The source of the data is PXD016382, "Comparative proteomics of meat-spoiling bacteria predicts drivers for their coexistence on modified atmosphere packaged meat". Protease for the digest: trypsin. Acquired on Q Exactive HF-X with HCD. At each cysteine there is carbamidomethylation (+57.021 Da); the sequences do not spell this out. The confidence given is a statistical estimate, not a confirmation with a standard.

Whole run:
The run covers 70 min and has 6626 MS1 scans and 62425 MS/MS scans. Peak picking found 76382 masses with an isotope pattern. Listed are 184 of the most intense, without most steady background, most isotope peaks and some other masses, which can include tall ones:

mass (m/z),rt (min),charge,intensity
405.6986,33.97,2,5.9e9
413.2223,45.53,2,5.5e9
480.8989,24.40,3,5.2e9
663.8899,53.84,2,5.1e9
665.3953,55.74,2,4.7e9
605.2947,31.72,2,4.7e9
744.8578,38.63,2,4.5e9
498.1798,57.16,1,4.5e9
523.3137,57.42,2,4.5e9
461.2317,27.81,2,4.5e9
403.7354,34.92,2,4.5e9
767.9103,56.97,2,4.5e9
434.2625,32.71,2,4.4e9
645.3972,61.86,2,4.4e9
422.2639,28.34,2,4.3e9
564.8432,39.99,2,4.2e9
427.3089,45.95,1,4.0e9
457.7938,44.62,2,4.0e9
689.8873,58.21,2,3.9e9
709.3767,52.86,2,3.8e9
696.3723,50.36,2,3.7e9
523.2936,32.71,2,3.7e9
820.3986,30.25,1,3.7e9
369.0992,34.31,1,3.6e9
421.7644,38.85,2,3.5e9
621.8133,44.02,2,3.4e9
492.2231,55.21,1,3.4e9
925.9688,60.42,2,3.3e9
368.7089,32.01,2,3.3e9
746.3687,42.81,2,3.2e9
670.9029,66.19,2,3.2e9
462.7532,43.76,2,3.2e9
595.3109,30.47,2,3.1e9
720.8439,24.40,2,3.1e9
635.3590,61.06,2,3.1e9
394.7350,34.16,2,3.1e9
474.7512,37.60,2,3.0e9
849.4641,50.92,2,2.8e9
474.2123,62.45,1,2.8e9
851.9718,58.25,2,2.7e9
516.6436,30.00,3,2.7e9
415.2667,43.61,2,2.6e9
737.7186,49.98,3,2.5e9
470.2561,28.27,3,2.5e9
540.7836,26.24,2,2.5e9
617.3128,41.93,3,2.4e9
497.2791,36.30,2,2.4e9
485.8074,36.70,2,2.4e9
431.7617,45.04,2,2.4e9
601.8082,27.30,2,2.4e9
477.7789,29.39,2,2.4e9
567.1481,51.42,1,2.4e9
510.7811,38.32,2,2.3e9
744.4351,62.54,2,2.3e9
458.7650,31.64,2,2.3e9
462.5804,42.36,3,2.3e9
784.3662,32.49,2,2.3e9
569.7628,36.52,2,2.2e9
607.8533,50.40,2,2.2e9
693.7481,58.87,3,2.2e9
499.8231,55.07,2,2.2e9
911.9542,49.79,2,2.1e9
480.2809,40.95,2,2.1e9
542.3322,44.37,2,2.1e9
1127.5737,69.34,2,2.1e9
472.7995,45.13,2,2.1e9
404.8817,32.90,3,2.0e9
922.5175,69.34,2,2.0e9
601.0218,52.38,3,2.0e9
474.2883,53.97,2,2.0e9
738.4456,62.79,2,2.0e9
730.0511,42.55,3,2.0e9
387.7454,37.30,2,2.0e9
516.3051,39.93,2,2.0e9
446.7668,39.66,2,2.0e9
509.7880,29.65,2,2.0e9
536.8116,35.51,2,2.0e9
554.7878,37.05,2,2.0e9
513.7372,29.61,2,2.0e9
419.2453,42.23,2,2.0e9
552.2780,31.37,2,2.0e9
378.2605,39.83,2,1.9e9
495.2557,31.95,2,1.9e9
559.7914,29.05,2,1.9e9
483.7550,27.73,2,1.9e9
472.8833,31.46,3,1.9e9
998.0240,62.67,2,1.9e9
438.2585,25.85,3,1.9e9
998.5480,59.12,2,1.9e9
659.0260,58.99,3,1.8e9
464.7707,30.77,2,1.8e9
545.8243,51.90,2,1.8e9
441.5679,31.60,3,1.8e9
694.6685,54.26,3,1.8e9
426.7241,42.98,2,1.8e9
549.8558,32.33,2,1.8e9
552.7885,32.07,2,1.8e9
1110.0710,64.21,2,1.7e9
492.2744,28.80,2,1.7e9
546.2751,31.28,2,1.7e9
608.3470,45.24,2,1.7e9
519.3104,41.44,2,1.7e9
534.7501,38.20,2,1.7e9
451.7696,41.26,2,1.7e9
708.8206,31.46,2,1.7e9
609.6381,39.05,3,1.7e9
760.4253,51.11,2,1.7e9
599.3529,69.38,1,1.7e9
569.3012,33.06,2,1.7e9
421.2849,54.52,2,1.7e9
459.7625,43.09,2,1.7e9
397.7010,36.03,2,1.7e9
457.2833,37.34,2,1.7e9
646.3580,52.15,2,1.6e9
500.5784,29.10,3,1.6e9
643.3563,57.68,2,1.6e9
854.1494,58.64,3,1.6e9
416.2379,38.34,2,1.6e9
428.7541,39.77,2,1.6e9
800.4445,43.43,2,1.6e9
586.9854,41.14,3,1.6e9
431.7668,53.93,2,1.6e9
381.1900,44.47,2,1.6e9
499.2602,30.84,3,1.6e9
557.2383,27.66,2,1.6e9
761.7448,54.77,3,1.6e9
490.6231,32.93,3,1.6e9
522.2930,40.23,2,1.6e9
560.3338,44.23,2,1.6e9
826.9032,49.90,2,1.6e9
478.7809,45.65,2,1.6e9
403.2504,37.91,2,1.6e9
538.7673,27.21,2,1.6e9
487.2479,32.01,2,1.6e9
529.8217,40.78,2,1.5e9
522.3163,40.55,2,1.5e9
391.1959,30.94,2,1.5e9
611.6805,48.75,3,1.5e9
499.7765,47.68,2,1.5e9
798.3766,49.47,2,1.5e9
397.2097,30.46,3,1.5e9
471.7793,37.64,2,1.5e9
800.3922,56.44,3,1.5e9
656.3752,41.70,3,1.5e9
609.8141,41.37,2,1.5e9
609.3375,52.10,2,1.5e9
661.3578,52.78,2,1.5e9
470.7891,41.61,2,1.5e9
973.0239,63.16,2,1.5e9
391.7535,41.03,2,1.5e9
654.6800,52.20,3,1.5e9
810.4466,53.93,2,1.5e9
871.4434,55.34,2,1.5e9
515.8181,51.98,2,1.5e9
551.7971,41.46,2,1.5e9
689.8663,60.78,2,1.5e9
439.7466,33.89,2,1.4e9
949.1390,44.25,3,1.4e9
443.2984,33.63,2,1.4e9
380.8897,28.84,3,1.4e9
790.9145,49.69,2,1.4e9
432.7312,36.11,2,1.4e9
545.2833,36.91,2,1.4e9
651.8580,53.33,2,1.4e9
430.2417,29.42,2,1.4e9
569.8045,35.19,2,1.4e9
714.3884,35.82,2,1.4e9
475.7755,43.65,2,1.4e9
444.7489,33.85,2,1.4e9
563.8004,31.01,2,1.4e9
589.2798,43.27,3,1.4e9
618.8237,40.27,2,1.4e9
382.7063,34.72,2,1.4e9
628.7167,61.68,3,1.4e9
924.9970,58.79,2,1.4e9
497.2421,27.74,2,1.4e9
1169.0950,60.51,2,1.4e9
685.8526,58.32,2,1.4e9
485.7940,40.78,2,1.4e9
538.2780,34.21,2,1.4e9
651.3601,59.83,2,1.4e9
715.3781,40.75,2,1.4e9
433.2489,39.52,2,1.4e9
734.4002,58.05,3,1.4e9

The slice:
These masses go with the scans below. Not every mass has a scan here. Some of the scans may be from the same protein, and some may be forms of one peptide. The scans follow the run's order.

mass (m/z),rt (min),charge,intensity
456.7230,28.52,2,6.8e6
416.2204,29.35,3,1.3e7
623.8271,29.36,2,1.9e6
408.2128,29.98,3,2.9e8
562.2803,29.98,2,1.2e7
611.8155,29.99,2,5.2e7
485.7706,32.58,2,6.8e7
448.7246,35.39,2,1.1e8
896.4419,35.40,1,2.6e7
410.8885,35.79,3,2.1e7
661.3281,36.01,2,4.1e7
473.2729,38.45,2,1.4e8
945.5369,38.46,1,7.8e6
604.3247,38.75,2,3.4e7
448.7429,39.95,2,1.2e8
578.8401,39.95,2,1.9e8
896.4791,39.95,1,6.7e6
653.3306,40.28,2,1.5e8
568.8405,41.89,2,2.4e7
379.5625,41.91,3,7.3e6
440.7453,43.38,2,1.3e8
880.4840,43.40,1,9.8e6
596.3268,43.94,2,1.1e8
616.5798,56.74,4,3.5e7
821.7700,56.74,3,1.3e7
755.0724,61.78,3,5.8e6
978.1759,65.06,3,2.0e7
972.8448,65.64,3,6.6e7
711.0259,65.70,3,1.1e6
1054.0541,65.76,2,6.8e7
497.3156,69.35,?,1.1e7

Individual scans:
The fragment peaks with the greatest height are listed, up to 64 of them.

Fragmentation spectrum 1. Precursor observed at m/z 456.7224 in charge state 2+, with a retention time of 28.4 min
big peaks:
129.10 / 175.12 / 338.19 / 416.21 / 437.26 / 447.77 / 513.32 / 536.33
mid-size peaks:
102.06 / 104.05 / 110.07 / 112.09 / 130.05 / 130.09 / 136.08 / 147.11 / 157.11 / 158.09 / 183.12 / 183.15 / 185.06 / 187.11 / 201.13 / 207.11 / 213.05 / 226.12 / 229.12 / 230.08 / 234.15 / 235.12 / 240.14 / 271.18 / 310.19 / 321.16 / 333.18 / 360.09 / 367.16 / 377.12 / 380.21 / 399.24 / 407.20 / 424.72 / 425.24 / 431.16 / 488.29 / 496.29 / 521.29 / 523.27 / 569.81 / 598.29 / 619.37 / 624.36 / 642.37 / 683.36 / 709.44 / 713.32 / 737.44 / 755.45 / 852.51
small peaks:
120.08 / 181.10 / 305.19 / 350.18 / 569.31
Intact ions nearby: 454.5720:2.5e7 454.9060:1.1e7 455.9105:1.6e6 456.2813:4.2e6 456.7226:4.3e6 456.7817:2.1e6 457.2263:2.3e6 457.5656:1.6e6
Peptide call: DNM[Oxidation]VVYR (99%)
Protein: Protein translocase subunit SecA (secA, A0AAW9JZ44)
Annotated peaks: M immonium = 104.05, R-17 immonium = 112.09, Y immonium = 136.08, y1-18 = 157.11, y1-17 = 158.09, y1 = 175.12, b2-17 = 213.05, b2 = 230.08, y2-17 = 321.16, y2 = 338.19, b3-17 = 360.09, b3 = 377.12, p-64^2+ = 424.72, y3 = 437.26, y4 = 536.33, y5-64 = 619.37, y5 = 683.36
Likely also present: RIEPQIR, 2+, precursor 456.28. Ions: b3 = 399.24, b4 = 496.29, y4 = 513.32, b5 = 624.36, y5 = 642.37, b6 = 737.44, y6 = 755.45

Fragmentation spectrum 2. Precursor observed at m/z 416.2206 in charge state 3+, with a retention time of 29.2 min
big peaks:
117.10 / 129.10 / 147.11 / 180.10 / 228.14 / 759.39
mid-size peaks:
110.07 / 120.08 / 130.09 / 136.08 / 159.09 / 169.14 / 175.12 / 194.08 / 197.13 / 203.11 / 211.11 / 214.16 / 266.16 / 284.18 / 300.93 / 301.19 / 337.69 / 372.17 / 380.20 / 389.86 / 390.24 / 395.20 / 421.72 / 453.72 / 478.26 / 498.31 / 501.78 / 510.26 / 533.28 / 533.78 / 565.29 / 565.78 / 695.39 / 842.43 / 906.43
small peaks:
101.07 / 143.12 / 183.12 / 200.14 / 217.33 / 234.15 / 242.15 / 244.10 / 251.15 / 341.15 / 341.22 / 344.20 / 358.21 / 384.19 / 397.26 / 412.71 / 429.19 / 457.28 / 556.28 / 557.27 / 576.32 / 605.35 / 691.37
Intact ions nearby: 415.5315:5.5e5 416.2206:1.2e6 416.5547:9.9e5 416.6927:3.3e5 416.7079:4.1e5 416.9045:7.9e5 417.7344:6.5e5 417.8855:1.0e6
Peptide call: VQLM[Oxidation]GGM[Oxidation]TLHK (99%)
Protein: Protein translocase subunit SecA (secA, A0AAW9JZ44)
Annotated peaks: Q immonium = 101.07, H immonium = 110.07, y1-18 = 129.10, y1-17 = 130.09, y1 = 147.11, a2 = 200.14, b2-17 = 211.11, b2 = 228.14, y2-18 = 266.16, y2 = 284.18, b3 = 341.22, y7^2+ = 380.20, y3 = 397.26, y8-64^2+ = 421.72, y8^2+ = 453.72, y9-64^2+ = 478.26, y4 = 498.31, y9^2+ = 510.26, y10-18^2+ = 565.29, y10-17^2+ = 565.78, y7-64 = 695.39, y7 = 759.39, y8-64 = 842.43, y8 = 906.43

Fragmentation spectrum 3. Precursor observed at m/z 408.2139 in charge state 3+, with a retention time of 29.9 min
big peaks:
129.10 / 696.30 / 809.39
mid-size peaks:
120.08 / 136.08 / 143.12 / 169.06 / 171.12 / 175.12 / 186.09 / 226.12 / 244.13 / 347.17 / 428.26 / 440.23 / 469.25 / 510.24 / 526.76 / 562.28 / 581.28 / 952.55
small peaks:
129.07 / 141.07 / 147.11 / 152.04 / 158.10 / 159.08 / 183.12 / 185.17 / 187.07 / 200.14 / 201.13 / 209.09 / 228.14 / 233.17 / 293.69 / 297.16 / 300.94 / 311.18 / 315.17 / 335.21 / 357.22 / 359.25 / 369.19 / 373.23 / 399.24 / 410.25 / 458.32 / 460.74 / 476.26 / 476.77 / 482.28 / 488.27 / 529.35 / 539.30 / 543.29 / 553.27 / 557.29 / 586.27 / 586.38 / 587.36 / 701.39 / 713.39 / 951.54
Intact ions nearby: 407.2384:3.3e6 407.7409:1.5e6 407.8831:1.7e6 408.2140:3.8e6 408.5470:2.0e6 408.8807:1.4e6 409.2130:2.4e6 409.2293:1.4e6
Peptide call: VADKIDAYGDR (99%)
Protein: Protein translocase subunit SecA (secA, A0AAW9JZ44)
Annotated peaks: Y immonium = 136.08, a2 = 143.12, y1-17 = 158.10, internal AD-28 = 159.08, b2 = 171.12, y1 = 175.12, internal AD = 187.07, internal DK = 244.13, internal ADK = 315.17, y3 = 347.17, internal DKI = 357.22, internal ADKI = 428.26, y8-17^2+ = 460.74, y8^2+ = 469.25, y4 = 510.24, y9^2+ = 526.76, y10-18^2+ = 553.27, y10^2+ = 562.28, y5 = 581.28, y6 = 696.30, b7 = 713.39, y7 = 809.39

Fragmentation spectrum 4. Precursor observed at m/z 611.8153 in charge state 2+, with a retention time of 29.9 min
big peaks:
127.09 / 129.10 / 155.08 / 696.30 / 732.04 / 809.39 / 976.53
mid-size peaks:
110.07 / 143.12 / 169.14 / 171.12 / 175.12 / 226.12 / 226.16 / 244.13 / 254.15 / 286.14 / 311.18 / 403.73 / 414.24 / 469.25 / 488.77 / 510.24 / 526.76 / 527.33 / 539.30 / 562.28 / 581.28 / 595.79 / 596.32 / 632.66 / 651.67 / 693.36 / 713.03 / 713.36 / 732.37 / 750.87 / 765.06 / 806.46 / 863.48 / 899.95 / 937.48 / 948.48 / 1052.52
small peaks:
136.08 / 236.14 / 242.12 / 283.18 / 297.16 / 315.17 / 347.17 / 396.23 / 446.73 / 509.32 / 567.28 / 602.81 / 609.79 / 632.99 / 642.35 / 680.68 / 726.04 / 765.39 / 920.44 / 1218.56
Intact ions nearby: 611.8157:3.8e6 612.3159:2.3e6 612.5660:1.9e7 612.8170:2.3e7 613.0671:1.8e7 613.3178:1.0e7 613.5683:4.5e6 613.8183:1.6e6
The same neutral mass as scan 3, at another charge and at about the same time. Recurring here: that scan's y3, y4, y5, y6, y7, y8^2+, y9^2+ and y10^2+.
Peptide call: VADKIDAYGDR (99%)
Protein: Protein translocase subunit SecA (secA, A0AAW9JZ44)
Annotated peaks: Y immonium = 136.08, a2 = 143.12, b2 = 171.12, y1 = 175.12, b3 = 286.14, internal ADK = 315.17, y3 = 347.17, b4-18 = 396.23, b4 = 414.24, y8^2+ = 469.25, b5-18 = 509.32, y4 = 510.24, y9^2+ = 526.76, y10^2+ = 562.28, y5 = 581.28, p-18^2+ = 602.81, b6 = 642.35, y6 = 696.30, y7 = 809.39, y8 = 937.48, y9 = 1052.52

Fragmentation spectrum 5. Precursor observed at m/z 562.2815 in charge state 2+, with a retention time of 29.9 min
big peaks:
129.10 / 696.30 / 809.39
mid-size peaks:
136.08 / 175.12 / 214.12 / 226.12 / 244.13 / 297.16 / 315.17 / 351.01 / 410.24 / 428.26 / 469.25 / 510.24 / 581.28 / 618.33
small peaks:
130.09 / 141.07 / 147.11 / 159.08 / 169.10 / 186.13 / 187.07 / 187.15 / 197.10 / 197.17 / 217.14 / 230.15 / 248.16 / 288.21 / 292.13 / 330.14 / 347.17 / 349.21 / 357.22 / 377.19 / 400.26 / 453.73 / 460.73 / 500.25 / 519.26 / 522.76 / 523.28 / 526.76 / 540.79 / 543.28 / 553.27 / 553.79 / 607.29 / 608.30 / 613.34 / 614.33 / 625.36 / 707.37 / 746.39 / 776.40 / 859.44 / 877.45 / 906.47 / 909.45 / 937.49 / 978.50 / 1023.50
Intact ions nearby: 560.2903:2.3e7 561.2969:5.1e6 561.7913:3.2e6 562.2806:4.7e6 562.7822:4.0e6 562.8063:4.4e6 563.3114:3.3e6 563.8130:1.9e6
Relative to scan 4, the neutral mass is about 99.07 Da lighter. The two peak together, so the shorter may have broken off the longer in the ion source. Shared peaks include that scan's y3, y4, y5, y6, y7, y8, y8^2+ and y9^2+. Moved by the same mass: that scan's b3 to 187.07 (b2 here), b4 to 315.17 (b3 here), b6 to 543.28 (b5 here).
Peptide call: ADKIDAYGDR (99%)
Protein: Protein translocase subunit SecA (secA, A0AAW9JZ44)
Annotated peaks: Y immonium = 136.08, a2 = 159.08, y1 = 175.12, b2 = 187.07, internal DK = 244.13, internal AYG = 292.13, b3-18 = 297.16, b3 = 315.17, y3-17 = 330.14, y3 = 347.17, internal DKI = 357.22, a4 = 400.26, b4-18 = 410.24, b4 = 428.26, y8-17^2+ = 460.73, y8^2+ = 469.25, y4 = 510.24, y9^2+ = 526.76, b5 = 543.28, p-18^2+ = 553.27, y5 = 581.28, b6 = 614.33, y6 = 696.30, y7 = 809.39, y8 = 937.49

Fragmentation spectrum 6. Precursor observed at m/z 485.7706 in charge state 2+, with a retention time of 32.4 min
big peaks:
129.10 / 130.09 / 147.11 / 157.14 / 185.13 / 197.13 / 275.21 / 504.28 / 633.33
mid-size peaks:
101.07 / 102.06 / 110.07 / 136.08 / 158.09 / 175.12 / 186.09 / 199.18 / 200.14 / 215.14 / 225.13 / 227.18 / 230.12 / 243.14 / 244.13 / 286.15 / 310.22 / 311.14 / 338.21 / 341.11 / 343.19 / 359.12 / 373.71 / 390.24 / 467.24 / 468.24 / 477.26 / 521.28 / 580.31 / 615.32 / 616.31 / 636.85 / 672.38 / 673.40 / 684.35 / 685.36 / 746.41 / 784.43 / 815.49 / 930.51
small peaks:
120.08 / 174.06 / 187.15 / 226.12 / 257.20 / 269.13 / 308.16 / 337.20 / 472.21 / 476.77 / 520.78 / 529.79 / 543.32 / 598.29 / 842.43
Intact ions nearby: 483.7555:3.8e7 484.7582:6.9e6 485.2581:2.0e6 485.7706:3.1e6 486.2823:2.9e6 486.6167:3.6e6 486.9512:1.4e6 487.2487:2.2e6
Peptide call: [Gln->pyro-Glu]-QLIENDKK (99%)
Protein: Protein translocase subunit SecA (secA, A0AAW9JZ44)
Annotated peaks: Q immonium = 101.07, E immonium = 102.06, y1-18 = 129.10, y1-17 = 130.09, y1 = 147.11, a2 = 197.13, internal LI-28 = 199.18, internal IE-28 = 215.14, b2 = 225.13, internal LI = 227.18, internal IE = 243.14, y4-17^2+ = 244.13, y2-18 = 257.20, y2 = 275.21, y5-18^2+ = 308.16, a3 = 310.22, b3 = 338.21, internal END-18 = 341.11, internal END = 359.12, y6^2+ = 373.71, y3 = 390.24, internal IEND = 472.21, p-17^2+ = 477.26, y4 = 504.28, y5-18 = 615.32, y5-17 = 616.31, y5 = 633.33, y6 = 746.41

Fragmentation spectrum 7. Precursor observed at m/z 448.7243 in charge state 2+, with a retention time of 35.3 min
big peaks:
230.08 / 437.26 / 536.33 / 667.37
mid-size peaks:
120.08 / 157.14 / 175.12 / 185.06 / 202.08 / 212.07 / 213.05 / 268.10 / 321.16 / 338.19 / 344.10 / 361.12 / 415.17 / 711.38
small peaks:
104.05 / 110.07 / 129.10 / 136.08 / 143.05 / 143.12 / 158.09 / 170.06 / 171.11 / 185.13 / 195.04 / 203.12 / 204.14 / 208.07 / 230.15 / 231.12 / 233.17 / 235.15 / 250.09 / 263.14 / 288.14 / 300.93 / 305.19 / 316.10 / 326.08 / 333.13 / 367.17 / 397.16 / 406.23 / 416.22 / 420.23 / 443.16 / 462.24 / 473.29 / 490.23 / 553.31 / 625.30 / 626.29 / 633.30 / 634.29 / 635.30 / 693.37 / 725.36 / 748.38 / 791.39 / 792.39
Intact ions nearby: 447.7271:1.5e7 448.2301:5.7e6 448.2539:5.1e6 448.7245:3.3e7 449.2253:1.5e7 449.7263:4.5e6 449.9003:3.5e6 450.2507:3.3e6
Relative to scan 1, the neutral mass is about 16.00 Da lighter. Recurring here: scan 1's b2, y1, y2, y3 and y4. Moved by the same mass: that scan's b3 to 361.12, y5 to 667.37.
Peptide call: DNMVVYR (99%)
Protein: Protein translocase subunit SecA (secA, A0AAW9JZ44)
Annotated peaks: M immonium = 104.05, Y immonium = 136.08, y1-17 = 158.09, y1 = 175.12, a2 = 202.08, internal MV-28 = 203.12, b2-18 = 212.07, b2-17 = 213.05, b2 = 230.08, internal MV = 231.12, internal VY-28 = 235.15, internal VY = 263.14, y2-17 = 321.16, a3 = 333.13, y2 = 338.19, b3-17 = 344.10, b3 = 361.12, y3-17 = 420.23, y3 = 437.26, b4-17 = 443.16, y4 = 536.33, y5 = 667.37
Likely also present: AIGTFTTKG, 2+, precursor 448.25. Ions: b2 = 185.13, y2 = 204.14, y3 = 305.19, y4 = 406.23, y5 = 553.31, y7 = 711.38

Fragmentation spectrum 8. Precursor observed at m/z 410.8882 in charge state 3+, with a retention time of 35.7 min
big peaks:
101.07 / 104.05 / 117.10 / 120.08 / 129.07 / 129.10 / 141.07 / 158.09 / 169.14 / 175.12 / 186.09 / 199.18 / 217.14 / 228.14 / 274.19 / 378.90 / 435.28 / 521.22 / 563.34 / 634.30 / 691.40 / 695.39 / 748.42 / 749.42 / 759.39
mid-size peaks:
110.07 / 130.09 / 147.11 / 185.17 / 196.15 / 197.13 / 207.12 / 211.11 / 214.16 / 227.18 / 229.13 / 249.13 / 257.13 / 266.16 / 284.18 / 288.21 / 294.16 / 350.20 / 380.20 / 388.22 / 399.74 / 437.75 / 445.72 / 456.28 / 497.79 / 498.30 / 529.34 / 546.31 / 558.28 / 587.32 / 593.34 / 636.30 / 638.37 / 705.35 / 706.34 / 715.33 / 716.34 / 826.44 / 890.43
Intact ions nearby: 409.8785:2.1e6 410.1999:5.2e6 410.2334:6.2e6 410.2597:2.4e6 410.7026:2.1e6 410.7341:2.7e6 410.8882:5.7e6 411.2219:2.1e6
Relative to scan 2, this peptide measures about 16.00 Da lighter. Recurring here: that scan's b2, y1, y2, y7 and y7^2+. Moved by the same mass, divided by the ion's charge: that scan's y8 to 890.43, y8^2+ to 445.72.
Peptide call: VQLMGGM[Oxidation]TLHK (99%)
Protein: Protein translocase subunit SecA (secA, A0AAW9JZ44)
Annotated peaks: Q immonium = 101.07, M immonium = 104.05, H immonium = 110.07, y1-18 = 129.10, y1-17 = 130.09, y1 = 147.11, b2-17 = 211.11, b2 = 228.14, y2-18 = 266.16, y2 = 284.18, y7^2+ = 380.20, y8^2+ = 445.72, y6-64 = 638.37, y7-64 = 695.39, b7-18 = 715.33, y7 = 759.39, y8-64 = 826.44, y8 = 890.43
Likely also present: AGGAQFLR, 2+, precursor 410.23. Ions: b2 = 129.07, y1 = 175.12, b3 = 186.09, b4 = 257.13, y2 = 288.21, y3 = 435.28, y4 = 563.34, y6 = 691.40, y7 = 748.42

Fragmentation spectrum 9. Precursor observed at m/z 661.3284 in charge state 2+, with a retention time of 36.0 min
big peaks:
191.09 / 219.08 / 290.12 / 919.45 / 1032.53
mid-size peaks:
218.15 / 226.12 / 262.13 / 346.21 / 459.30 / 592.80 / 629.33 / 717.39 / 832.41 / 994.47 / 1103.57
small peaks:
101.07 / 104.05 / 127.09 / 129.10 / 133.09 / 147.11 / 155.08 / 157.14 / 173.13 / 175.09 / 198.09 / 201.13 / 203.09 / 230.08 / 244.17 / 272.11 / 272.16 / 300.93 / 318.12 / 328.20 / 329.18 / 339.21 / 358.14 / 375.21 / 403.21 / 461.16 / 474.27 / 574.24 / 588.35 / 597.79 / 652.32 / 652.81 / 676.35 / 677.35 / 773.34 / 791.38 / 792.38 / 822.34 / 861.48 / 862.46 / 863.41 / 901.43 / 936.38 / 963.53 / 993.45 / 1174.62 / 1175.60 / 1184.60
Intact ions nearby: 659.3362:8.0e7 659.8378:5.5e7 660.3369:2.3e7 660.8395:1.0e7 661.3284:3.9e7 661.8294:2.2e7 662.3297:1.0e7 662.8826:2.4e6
Peptide call: M[Oxidation]AALSDEELQAK (99%)
Protein: Protein translocase subunit SecA (secA, A0AAW9JZ44)
Annotated peaks: Q immonium = 101.07, M immonium = 104.05, y1-18 = 129.10, y1 = 147.11, b2-64 = 155.08, a2 = 191.09, y2-17 = 201.13, y2 = 218.15, b2 = 219.08, b3-64 = 226.12, a3 = 262.13, b3-18 = 272.11, internal ALS = 272.16, b3 = 290.12, y3-18 = 328.20, y3-17 = 329.18, b4-64 = 339.21, y3 = 346.21, a4 = 375.21, b4 = 403.21, y4 = 459.30, internal SDEE = 461.16, y5 = 588.35, p-64^2+ = 629.33, p-18^2+ = 652.32, p-17^2+ = 652.81, y6 = 717.39, y7 = 832.41, y8-18 = 901.43, y8 = 919.45, y9 = 1032.53, y10 = 1103.57, y11 = 1174.62

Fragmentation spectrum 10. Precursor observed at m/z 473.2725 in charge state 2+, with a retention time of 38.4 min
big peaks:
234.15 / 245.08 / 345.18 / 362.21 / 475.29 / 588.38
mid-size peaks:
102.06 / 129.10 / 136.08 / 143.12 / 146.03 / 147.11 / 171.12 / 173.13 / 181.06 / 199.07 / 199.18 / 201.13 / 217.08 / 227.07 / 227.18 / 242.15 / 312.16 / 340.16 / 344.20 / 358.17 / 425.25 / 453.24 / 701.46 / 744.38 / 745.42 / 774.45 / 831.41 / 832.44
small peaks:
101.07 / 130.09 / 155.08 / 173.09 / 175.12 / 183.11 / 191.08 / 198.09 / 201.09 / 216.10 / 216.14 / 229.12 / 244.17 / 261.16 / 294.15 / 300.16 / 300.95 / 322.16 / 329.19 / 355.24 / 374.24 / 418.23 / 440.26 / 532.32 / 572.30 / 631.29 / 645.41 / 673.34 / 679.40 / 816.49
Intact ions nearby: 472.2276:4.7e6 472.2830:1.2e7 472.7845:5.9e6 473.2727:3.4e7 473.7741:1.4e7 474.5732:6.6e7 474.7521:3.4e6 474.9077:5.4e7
Peptide call: EDILIQSK (99%)
Protein: a variant or close relative of Protein translocase subunit SecA (secA, A0AAW9JZ44)
Annotated peaks: Q immonium = 101.07, a1 = 102.06, y1-18 = 129.10, y1-17 = 130.09, y1 = 147.11, internal QS-18 = 198.09, internal IL-28 = 199.18, internal DI-28 = 201.13, internal QS = 216.10, y2-18 = 216.14, a2 = 217.08, b2-18 = 227.07, internal IL = 227.18, internal DI = 229.12, y2 = 234.15, internal IQ = 242.15, b2 = 245.08, internal IQS = 329.19, b3-18 = 340.16, y3-18 = 344.20, y3-17 = 345.18, internal LIQ = 355.24, b3 = 358.17, y3 = 362.21, b4-18 = 453.24, y4 = 475.29, y5 = 588.38, y6 = 701.46, y7 = 816.49

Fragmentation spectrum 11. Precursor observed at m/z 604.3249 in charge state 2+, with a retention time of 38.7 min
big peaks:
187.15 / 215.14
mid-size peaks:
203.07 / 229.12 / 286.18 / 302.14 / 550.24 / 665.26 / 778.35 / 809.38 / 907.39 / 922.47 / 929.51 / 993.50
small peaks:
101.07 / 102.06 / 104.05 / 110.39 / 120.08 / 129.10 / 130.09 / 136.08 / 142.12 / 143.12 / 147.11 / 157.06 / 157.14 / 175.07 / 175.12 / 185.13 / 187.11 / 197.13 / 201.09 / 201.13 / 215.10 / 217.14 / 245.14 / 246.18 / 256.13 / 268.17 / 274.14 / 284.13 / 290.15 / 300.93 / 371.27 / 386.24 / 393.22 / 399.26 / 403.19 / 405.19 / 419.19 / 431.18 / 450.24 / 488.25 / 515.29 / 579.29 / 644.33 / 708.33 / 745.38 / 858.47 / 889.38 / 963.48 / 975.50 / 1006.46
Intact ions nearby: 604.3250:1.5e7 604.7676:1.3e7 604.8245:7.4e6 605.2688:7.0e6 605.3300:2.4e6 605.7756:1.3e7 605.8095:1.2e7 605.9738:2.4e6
Peptide call: TIALTEEGM[Oxidation]VK (99%)
Protein: Protein translocase subunit SecA (secA, A0AAW9JZ44)
Annotated peaks: E immonium = 102.06, M immonium = 104.05, y1-18 = 129.10, y1-17 = 130.09, y1 = 147.11, internal IA-28 = 157.14, internal IA = 185.13, a2 = 187.15, b2-18 = 197.13, b2 = 215.14, y2 = 246.18, b3-18 = 268.17, b3 = 286.18, y5^2+ = 290.15, a4 = 371.27, y4-64 = 386.24, y3 = 393.22, b4 = 399.26, y7^2+ = 405.19, y4 = 450.24, y9-18^2+ = 488.25, y5-64 = 515.29, y5 = 579.29, y6-64 = 644.33, y6 = 708.33, y7-64 = 745.38, y7 = 809.38, y8-64 = 858.47, y8 = 922.47, y9-64 = 929.51, y9-18 = 975.50, y9 = 993.50
Likely also present: SDVEIDMEDR, 2+, precursor 604.77. Ions: y1 = 175.12, b2 = 203.07, b3 = 302.14, y3 = 419.19, b4 = 431.18, y4 = 550.24, y5 = 665.26, y6 = 778.35, y7 = 907.39, y8 = 1006.46

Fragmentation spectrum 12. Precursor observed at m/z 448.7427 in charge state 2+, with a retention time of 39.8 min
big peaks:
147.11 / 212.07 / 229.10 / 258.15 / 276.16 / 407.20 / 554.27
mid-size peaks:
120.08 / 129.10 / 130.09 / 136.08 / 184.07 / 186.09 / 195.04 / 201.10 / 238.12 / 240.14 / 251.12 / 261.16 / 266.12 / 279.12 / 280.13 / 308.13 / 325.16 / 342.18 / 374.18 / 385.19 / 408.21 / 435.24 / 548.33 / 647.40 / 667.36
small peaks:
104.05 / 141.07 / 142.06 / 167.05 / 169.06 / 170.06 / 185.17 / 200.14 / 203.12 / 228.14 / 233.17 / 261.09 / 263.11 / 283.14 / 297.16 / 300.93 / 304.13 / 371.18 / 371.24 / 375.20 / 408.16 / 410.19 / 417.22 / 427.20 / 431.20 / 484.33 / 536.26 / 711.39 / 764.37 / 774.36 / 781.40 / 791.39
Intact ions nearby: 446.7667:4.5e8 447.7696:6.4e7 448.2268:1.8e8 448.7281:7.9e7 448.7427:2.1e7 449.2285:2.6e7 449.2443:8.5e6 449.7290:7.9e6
Peptide call: ANYIM[Oxidation]LR (90%)
Protein: Protein translocase subunit SecA (secA, A0AAW9JZ44)
Annotated peaks: M immonium = 104.05, Y immonium = 136.08, b2-17 = 169.06, b2 = 186.09, y3 = 435.24, y4 = 548.33, y5 = 711.39

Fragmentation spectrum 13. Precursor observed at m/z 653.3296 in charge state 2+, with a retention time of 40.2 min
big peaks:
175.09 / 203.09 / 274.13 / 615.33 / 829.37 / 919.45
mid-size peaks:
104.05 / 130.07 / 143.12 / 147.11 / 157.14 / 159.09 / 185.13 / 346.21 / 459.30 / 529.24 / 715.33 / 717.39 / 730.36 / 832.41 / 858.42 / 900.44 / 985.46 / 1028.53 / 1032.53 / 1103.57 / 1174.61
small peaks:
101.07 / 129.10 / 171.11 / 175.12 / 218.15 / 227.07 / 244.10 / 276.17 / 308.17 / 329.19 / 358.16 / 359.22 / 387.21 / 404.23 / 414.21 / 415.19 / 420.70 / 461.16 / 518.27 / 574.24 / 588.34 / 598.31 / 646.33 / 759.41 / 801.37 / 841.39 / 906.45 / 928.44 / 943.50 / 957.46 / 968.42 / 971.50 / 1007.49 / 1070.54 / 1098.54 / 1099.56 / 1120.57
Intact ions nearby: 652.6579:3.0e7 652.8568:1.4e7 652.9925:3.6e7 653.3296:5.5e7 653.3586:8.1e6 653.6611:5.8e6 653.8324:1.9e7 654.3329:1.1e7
Relative to scan 9, the neutral mass is about 16.00 Da lighter. Shared peaks include scan 9's y4, y5, y6, y7, y8, y9, y10 and y11. Shifted by that mass: scan 9's b2 to 203.09, b3 to 274.13, b4 to 387.21.
Peptide call: MAALSDEELQAK (99%)
Protein: Protein translocase subunit SecA (secA, A0AAW9JZ44)
Annotated peaks: Q immonium = 101.07, M immonium = 104.05, y1-18 = 129.10, y1 = 147.11, internal AL-28 = 157.14, a2 = 175.09, internal AL = 185.13, b2 = 203.09, y2 = 218.15, b3 = 274.13, y3-17 = 329.19, y3 = 346.21, a4 = 359.22, b4 = 387.21, y4 = 459.30, internal SDEE = 461.16, y5 = 588.34, y6 = 717.39, y7 = 832.41, y8 = 919.45, y9 = 1032.53, y10 = 1103.57, y11 = 1174.61

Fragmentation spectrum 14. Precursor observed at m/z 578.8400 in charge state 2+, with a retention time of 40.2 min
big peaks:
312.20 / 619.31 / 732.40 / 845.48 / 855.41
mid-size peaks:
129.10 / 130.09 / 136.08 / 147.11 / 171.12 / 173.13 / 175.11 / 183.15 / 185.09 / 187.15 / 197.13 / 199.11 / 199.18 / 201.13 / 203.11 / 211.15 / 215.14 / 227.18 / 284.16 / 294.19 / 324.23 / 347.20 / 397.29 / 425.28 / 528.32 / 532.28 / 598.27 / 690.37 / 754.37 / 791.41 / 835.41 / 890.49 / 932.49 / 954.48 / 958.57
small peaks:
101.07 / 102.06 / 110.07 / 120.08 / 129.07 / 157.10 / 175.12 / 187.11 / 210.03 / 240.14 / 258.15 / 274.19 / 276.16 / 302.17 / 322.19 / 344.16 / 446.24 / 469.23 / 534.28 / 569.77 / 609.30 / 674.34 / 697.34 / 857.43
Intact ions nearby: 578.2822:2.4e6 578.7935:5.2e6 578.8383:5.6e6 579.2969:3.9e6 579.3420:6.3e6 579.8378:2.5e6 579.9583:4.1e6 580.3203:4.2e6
Peptide call: TPLIISGQAEK (99%)
Protein: Protein translocase subunit SecA (secA, A0AAW9JZ44)
Annotated peaks: Q immonium = 101.07, E immonium = 102.06, y1-18 = 129.10, y1-17 = 130.09, y1 = 147.11, a2 = 171.12, internal IS-28 = 173.13, internal PL-28 = 183.15, b2 = 199.11, internal LI-28 = 199.18, internal IS = 201.13, internal PL = 211.15, internal LI = 227.18, y2-18 = 258.15, y2 = 276.16, b3-18 = 294.19, b3 = 312.20, internal PLI = 324.23, internal SGQA = 344.16, y3 = 347.20, a4 = 397.29, b4 = 425.28, y10^2+ = 528.32, y5 = 532.28, y6 = 619.31, y7 = 732.40, y8 = 845.48, y9 = 958.57

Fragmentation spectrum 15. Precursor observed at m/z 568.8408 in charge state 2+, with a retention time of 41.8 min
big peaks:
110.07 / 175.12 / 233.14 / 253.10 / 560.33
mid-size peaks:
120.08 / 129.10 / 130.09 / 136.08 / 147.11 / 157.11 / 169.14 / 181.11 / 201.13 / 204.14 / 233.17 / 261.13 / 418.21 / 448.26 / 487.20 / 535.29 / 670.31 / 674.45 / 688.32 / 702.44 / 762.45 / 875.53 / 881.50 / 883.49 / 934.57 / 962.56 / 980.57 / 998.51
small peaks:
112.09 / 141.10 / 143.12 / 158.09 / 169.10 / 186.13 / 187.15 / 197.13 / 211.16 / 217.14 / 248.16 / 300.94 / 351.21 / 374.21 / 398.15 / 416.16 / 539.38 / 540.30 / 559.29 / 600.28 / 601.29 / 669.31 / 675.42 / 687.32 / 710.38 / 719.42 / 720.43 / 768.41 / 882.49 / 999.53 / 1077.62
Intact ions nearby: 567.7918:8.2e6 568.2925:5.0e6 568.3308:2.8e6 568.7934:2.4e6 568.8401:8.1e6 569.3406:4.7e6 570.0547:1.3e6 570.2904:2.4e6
Peptide call: RVLGLYPYR (99%)
Protein: Protein translocase subunit SecA (secA, A0AAW9JZ44)
Annotated peaks: R-17 immonium = 112.09, Y immonium = 136.08, y1-18 = 157.11, y1-17 = 158.09, y1 = 175.12, internal LYP = 374.21, y3-17 = 418.21, p-17^2+ = 560.33, a6 = 674.45, b6 = 702.44, y6 = 768.41, y7 = 881.50, a8 = 934.57, b8 = 962.56, y8 = 980.57
Likely also present: HDYALSPFGK, 2+, precursor 567.79. Ions: y1 = 147.11, y2 = 204.14, b2 = 253.10, y3 = 351.21, b3 = 416.16, y4 = 448.26, b4 = 487.20, y5 = 535.29, b5 = 600.28, b6 = 687.32, y7 = 719.42, y8 = 882.49

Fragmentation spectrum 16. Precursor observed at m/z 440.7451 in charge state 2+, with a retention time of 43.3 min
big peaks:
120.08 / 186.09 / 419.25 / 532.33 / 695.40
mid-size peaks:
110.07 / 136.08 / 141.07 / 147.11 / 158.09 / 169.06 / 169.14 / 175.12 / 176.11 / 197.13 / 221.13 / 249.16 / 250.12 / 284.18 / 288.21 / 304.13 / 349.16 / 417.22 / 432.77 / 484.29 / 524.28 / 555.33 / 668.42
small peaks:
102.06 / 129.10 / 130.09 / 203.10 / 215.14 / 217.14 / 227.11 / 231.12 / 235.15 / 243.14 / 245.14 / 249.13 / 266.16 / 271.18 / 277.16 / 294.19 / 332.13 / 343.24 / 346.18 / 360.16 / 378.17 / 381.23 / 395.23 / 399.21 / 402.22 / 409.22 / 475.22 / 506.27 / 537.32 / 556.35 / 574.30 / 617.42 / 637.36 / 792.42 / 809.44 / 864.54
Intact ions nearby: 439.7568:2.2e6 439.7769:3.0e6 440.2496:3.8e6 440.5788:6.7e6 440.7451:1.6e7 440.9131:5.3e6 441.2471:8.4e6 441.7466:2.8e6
Compared with scan 12, this peptide measures about 16.00 Da lighter. Recurring here: scan 12's b2. Shifted by that mass: that scan's y3 to 419.25, y4 to 532.33, y5 to 695.40.
Peptide call: ANYIMLR (99%)
Protein: Protein translocase subunit SecA (secA, A0AAW9JZ44)
Annotated peaks: Y immonium = 136.08, a2 = 158.09, b2-17 = 169.06, y1 = 175.12, b2 = 186.09, internal IM-28 = 217.14, internal IM = 245.14, internal YI-28 = 249.16, y2-17 = 271.18, internal YI = 277.16, y2 = 288.21, b3-17 = 332.13, b3 = 349.16, y3-17 = 402.22, y3 = 419.25, y4 = 532.33, y5 = 695.40, y6-17 = 792.42, y6 = 809.44

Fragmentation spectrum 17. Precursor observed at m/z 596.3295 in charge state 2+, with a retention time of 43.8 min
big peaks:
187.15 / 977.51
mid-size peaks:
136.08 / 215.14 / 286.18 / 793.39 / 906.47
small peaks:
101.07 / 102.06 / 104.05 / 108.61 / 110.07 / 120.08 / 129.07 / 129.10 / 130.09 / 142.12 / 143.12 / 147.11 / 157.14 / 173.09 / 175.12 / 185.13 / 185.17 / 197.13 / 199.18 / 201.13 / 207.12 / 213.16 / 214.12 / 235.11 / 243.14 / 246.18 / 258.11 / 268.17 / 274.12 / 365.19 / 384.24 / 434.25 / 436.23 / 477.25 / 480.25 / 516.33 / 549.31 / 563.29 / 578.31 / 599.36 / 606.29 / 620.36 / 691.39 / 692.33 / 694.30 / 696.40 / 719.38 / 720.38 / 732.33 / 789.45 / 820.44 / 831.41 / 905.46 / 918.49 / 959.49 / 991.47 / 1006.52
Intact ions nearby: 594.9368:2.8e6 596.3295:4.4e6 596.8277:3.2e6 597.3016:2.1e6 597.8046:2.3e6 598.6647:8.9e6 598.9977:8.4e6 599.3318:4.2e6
Against scan 11, this peptide measures about 15.99 Da lighter. Shared peaks include that scan's b2, b3, y1 and y2. Moved by the same mass: scan 11's y4 to 434.25, y5 to 563.29, y6 to 692.33, y7 to 793.39, y8 to 906.47.
Peptide call: TIALTEEGMVK (99%)
Protein: Protein translocase subunit SecA (secA, A0AAW9JZ44)
Annotated peaks: E immonium = 102.06, M immonium = 104.05, y1-18 = 129.10, y1-17 = 130.09, y1 = 147.11, internal IA-28 = 157.14, internal IA = 185.13, a2 = 187.15, b2-18 = 197.13, b2 = 215.14, y2 = 246.18, b3-18 = 268.17, b3 = 286.18, y4 = 434.25, y9-18^2+ = 480.25, y5 = 563.29, y6 = 692.33, y7 = 793.39, y8 = 906.47, y9-18 = 959.49, y9 = 977.51

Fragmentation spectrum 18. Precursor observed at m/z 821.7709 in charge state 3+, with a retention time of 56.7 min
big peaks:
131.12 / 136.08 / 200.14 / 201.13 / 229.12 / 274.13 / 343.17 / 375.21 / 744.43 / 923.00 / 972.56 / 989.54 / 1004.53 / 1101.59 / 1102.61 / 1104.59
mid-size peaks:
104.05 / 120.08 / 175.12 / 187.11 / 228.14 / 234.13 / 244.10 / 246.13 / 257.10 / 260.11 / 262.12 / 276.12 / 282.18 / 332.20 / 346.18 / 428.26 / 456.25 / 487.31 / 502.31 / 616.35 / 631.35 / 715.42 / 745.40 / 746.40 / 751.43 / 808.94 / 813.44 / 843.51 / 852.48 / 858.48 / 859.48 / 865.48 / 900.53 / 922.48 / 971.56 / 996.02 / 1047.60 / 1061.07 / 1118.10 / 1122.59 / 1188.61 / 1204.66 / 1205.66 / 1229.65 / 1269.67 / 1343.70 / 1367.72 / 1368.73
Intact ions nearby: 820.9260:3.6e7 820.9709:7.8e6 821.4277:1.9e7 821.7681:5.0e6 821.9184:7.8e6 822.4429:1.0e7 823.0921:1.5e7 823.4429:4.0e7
Peptide call: VENLYDIDNTALIHHIDQALR (99%)
Protein: Protein translocase subunit SecA (secA, A0AAW9JZ44)
Annotated peaks: Y immonium = 136.08, y1 = 175.12, a2 = 201.13, b2 = 229.12, b3 = 343.17, a4 = 428.26, b4 = 456.25, y4 = 487.31, y6 = 715.42, y13^2+ = 751.43, y14^2+ = 808.94, y7 = 852.48, y15^2+ = 865.48, b16-18^2+ = 922.48, y16^2+ = 923.00, y8 = 989.54, y17-17^2+ = 996.02, y17^2+ = 1004.53, y18^2+ = 1061.07, y19^2+ = 1118.10
Likely also present: LCYTMLLENGLNAK, 2+, precursor 820.43. Ions: b2 = 274.13, y3 = 332.20, y5 = 502.31, y6 = 616.35, y8 = 858.48, y9 = 971.56, y10 = 1102.61

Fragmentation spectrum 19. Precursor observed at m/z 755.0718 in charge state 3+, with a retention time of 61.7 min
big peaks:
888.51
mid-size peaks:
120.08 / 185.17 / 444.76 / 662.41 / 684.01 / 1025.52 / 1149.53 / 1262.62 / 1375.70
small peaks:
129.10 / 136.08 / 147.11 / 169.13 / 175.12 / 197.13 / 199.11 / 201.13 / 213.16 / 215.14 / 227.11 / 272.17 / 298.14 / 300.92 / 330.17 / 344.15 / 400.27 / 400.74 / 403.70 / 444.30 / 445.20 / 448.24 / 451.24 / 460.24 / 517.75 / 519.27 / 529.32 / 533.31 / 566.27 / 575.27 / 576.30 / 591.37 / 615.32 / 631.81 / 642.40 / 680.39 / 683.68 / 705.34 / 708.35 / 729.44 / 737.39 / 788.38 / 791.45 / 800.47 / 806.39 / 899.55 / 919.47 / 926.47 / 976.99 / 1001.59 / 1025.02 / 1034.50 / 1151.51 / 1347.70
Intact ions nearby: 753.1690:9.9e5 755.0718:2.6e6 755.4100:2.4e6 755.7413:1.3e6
Peptide call: RYQAGETLDDLLPEAFAVVR (99%)
Protein: Protein translocase subunit SecA (secA, A0AAW9JZ44)
Annotated peaks: F immonium = 120.08, Y immonium = 136.08, y1 = 175.12, internal TL-18 = 197.13, internal PE-28 = 199.11, internal TL = 215.14, internal PE = 227.11, internal PEA = 298.14, internal TLD = 330.17, internal LDD = 344.15, b7^2+ = 403.70, y4 = 444.30, y8^2+ = 444.76, internal TLDD = 445.20, b3 = 448.24, b8-18^2+ = 451.24, b8^2+ = 460.24, b9^2+ = 517.75, b4 = 519.27, b10-18^2+ = 566.27, b10^2+ = 575.27, b5 = 576.30, y5 = 591.37, internal PEAFAV = 615.32, b11^2+ = 631.81, y6 = 662.41, b6 = 705.34, b7-18 = 788.38, y7 = 791.45, b7 = 806.39, y8 = 888.51, b8 = 919.47, y9 = 1001.59, b9 = 1034.50, b10 = 1149.53, b11 = 1262.62, a12 = 1347.70, b12 = 1375.70

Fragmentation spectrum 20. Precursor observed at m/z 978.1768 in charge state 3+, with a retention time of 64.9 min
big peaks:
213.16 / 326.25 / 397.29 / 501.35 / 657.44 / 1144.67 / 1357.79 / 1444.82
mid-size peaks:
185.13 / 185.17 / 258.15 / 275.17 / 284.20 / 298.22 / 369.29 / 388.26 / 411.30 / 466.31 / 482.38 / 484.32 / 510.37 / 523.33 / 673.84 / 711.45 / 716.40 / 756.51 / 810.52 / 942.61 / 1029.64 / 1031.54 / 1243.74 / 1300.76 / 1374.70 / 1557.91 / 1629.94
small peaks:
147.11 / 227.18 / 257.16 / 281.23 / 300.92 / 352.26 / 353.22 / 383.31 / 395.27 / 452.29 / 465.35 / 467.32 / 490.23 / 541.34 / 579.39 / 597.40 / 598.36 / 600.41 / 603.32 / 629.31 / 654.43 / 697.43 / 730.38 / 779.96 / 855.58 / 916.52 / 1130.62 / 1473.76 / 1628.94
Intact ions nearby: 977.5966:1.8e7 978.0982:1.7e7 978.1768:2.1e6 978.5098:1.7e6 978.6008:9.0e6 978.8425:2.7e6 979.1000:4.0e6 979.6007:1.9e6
Peptide call: EQM[Oxidation]VQRPLNYAIVDEVDSILIDEAR (90%)
Protein: Protein translocase subunit SecA (secA, A0AAW9JZ44)
Annotated peaks: y4 = 490.23, y5 = 603.32, b10-18^2+ = 629.31, b11^2+ = 673.84, y6 = 716.40, b12^2+ = 730.38, y8 = 916.52, y9 = 1031.54, y10 = 1130.62, y12 = 1374.70, y13 = 1473.76

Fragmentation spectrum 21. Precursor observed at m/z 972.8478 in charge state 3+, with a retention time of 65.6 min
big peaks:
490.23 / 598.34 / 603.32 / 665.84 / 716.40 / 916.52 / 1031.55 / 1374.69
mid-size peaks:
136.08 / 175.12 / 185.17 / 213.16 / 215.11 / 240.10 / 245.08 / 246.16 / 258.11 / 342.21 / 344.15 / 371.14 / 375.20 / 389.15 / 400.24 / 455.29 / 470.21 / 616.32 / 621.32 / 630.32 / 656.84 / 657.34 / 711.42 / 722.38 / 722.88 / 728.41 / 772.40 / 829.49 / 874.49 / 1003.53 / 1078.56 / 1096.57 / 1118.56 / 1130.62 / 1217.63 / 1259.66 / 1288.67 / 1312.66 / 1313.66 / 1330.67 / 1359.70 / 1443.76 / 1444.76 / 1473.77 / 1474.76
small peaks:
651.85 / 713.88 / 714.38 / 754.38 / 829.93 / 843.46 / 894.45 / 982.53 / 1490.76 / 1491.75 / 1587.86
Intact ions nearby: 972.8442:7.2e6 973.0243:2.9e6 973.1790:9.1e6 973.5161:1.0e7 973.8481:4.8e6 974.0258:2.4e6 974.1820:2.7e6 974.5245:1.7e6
Against scan 20, the neutral mass is about 15.99 Da lighter. Recurring here: that scan's y4, y5, y6, y8, y9, y10, y12 and y13. Shifted by that mass, divided by the ion's charge: scan 20's b11^2+ to 665.84, b12^2+ to 722.38.
Peptide call: EQMVQRPLNYAIVDEVDSILIDEAR (99%)
Protein: Protein translocase subunit SecA (secA, A0AAW9JZ44)
Annotated peaks: Y immonium = 136.08, y1 = 175.12, internal VD = 215.11, b2-18 = 240.10, internal DE = 245.08, y2 = 246.16, b2 = 258.11, internal VDE = 344.15, b3-18 = 371.14, y3 = 375.20, b3 = 389.15, b4-18 = 470.21, y4 = 490.23, y5 = 603.32, b10-18^2+ = 621.32, b10^2+ = 630.32, b11-18^2+ = 656.84, b11^2+ = 665.84, b12-17^2+ = 713.88, b12-17^2+ iso1 = 714.38, y6 = 716.40, b12^2+ = 722.38, b12^2+ iso1 = 722.88, b6-18 = 754.38, y7 = 829.49, y22^3+ = 843.46, y8 = 916.52, b8 = 982.53, y9 = 1031.55, b9-18 = 1078.56, b9 = 1096.57, y10 = 1130.62, y11 = 1259.66, b11-18 = 1312.66, b11-18 iso1 = 1313.66, b11 = 1330.67, y12 = 1374.69, b12 = 1443.76, y13 = 1473.77, y13 iso1 = 1474.76
Likely also present: VLELMAAVDEYIPTPQR, 2+, precursor 973.02. Ions: b2 = 213.16, b3 = 342.21, y3 = 400.24, b4 = 455.29, y5 = 598.34, y6 = 711.42, b7 = 728.41, y7 = 874.49, y8 = 1003.53, y9 = 1118.56, y10 = 1217.63, y11 = 1288.67, y12 = 1359.70, b13 = 1444.76, y13 = 1490.76

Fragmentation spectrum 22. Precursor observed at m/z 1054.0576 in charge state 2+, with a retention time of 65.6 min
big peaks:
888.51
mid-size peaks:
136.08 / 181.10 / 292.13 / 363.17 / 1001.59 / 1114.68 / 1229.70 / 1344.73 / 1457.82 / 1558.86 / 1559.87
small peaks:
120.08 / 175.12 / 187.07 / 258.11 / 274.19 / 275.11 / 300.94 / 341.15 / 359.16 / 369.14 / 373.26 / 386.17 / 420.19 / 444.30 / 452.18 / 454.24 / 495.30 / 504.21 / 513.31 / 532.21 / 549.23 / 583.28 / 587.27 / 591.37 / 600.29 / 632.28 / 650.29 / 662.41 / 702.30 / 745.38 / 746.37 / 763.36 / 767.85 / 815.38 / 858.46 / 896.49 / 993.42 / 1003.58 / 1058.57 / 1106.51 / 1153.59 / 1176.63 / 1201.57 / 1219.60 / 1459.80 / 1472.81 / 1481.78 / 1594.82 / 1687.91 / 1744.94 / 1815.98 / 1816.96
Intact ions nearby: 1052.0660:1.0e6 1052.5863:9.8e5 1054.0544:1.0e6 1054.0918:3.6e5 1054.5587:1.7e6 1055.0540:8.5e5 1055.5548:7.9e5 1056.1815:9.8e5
Against scan 19, the neutral mass is about 156.09 Da lighter. Shared peaks include scan 19's y1, y4, y5, y6, y8 and y9. Shifted by that mass: scan 19's b4 to 363.17 (b3 here), b7 to 650.29 (b6 here), b8 to 763.36 (b7 here), b10 to 993.42 (b9 here), b11 to 1106.51 (b10 here).
Peptide call: YQAGETLDDLLPEAFAVVR (99%)
Protein: Protein translocase subunit SecA (secA, A0AAW9JZ44)
Annotated peaks: F immonium = 120.08, Y immonium = 136.08, y1 = 175.12, internal GE = 187.07, internal AGE = 258.11, y2 = 274.19, b2-17 = 275.11, b2 = 292.13, internal AGET = 359.16, b3 = 363.17, y3 = 373.26, internal QAGE = 386.17, b4 = 420.19, y4 = 444.30, b5-17 = 532.21, b5 = 549.23, y5 = 591.37, b6-18 = 632.28, b6 = 650.29, y6 = 662.41, b7 = 763.36, y8 = 888.51, b9 = 993.42, y9 = 1001.59, b10 = 1106.51, y10 = 1114.68, b11 = 1219.60, y11 = 1229.70, y12 = 1344.73, y13 = 1457.82, y14 = 1558.86, y14 iso1 = 1559.87, y15 = 1687.91, y16 = 1744.94, y17 = 1815.98

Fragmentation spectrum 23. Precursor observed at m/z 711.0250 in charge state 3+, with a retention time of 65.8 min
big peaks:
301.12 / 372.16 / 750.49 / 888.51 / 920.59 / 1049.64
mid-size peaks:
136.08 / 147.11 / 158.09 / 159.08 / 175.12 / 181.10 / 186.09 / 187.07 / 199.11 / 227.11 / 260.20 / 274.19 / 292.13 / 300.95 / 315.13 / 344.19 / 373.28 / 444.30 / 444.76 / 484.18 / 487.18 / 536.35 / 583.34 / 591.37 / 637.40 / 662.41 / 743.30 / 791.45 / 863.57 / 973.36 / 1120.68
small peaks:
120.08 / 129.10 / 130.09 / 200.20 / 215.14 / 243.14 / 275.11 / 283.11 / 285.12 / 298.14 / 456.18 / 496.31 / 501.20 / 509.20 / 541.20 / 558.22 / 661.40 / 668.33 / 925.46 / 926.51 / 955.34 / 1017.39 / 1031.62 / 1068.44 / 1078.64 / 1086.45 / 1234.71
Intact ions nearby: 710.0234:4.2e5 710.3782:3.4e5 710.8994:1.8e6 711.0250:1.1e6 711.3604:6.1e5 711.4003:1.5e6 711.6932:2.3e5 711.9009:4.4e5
Relative to scan 22, this peptide measures about 23.95 Da heavier. The peaks in common include that scan's b2, y1, y2, y4, y5, y6 and y8. Moved by the same mass: that scan's b9 to 1017.39.
Peptide call: YQAGETLDDLLPEAFAVVR + an aluminium ion in place of three protons (+23.958 Da) (site open) (90%)
Protein: Protein translocase subunit SecA (secA, A0AAW9JZ44)
Annotated peaks: F immonium = 120.08, Y immonium = 136.08, y1-17 = 158.09, y1 = 175.12, y2 = 274.19, b2-17 = 275.11, b2 = 292.13, internal PEA = 298.14, y4 = 444.30, y8^2+ = 444.76, y5 = 591.37, y6 = 662.41, y7 = 791.45, y8 = 888.51, b9 = 1017.39

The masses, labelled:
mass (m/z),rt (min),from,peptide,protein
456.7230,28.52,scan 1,DNM[Oxidation]VVYR,secA
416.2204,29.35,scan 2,VQLM[Oxidation]GGM[Oxidation]TLHK,secA
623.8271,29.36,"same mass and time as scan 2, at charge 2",VQLM[Oxidation]GGM[Oxidation]TLHK,secA
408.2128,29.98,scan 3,VADKIDAYGDR,secA
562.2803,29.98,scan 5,ADKIDAYGDR,secA
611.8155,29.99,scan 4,VADKIDAYGDR,secA
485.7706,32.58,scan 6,[Gln->pyro-Glu]-QLIENDKK,secA
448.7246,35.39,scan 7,DNMVVYR,secA
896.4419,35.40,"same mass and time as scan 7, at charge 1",DNMVVYR,secA
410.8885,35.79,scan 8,VQLMGGM[Oxidation]TLHK,secA
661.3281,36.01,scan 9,M[Oxidation]AALSDEELQAK,secA
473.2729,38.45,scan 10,EDILIQSK,a variant or close relative of secA
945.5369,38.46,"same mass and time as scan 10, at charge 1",EDILIQSK,a variant or close relative of secA
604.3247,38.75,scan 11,TIALTEEGM[Oxidation]VK,secA
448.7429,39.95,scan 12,ANYIM[Oxidation]LR,secA
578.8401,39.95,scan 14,TPLIISGQAEK,secA
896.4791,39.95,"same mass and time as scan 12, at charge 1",ANYIM[Oxidation]LR,secA
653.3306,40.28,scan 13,MAALSDEELQAK,secA
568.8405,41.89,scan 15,RVLGLYPYR,secA
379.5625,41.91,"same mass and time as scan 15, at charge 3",RVLGLYPYR,secA
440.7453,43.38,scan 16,ANYIMLR,secA
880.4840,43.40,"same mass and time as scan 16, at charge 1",ANYIMLR,secA
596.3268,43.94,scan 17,TIALTEEGMVK,secA
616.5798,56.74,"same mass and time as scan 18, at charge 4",VENLYDIDNTALIHHIDQALR,secA
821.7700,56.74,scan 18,VENLYDIDNTALIHHIDQALR,secA
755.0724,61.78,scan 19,RYQAGETLDDLLPEAFAVVR,secA
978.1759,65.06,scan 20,EQM[Oxidation]VQRPLNYAIVDEVDSILIDEAR,secA
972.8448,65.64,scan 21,EQMVQRPLNYAIVDEVDSILIDEAR,secA
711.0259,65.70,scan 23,"YQAGETLDDLLPEAFAVVR plus an aluminium ion in place of three protons (+23.958 Da), site not determined",secA
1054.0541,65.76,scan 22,YQAGETLDDLLPEAFAVVR,secA
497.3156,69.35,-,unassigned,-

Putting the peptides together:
- Scans 1, 2, 3, 4, 5, 6, 7, 8, 9, 10, 11, 12, 13, 14, 15, 16, 17, 18, 19, 20, 21, 22 and 23: 15 peptides of Protein translocase subunit SecA (secA, A0AAW9JZ44) or of its close relatives.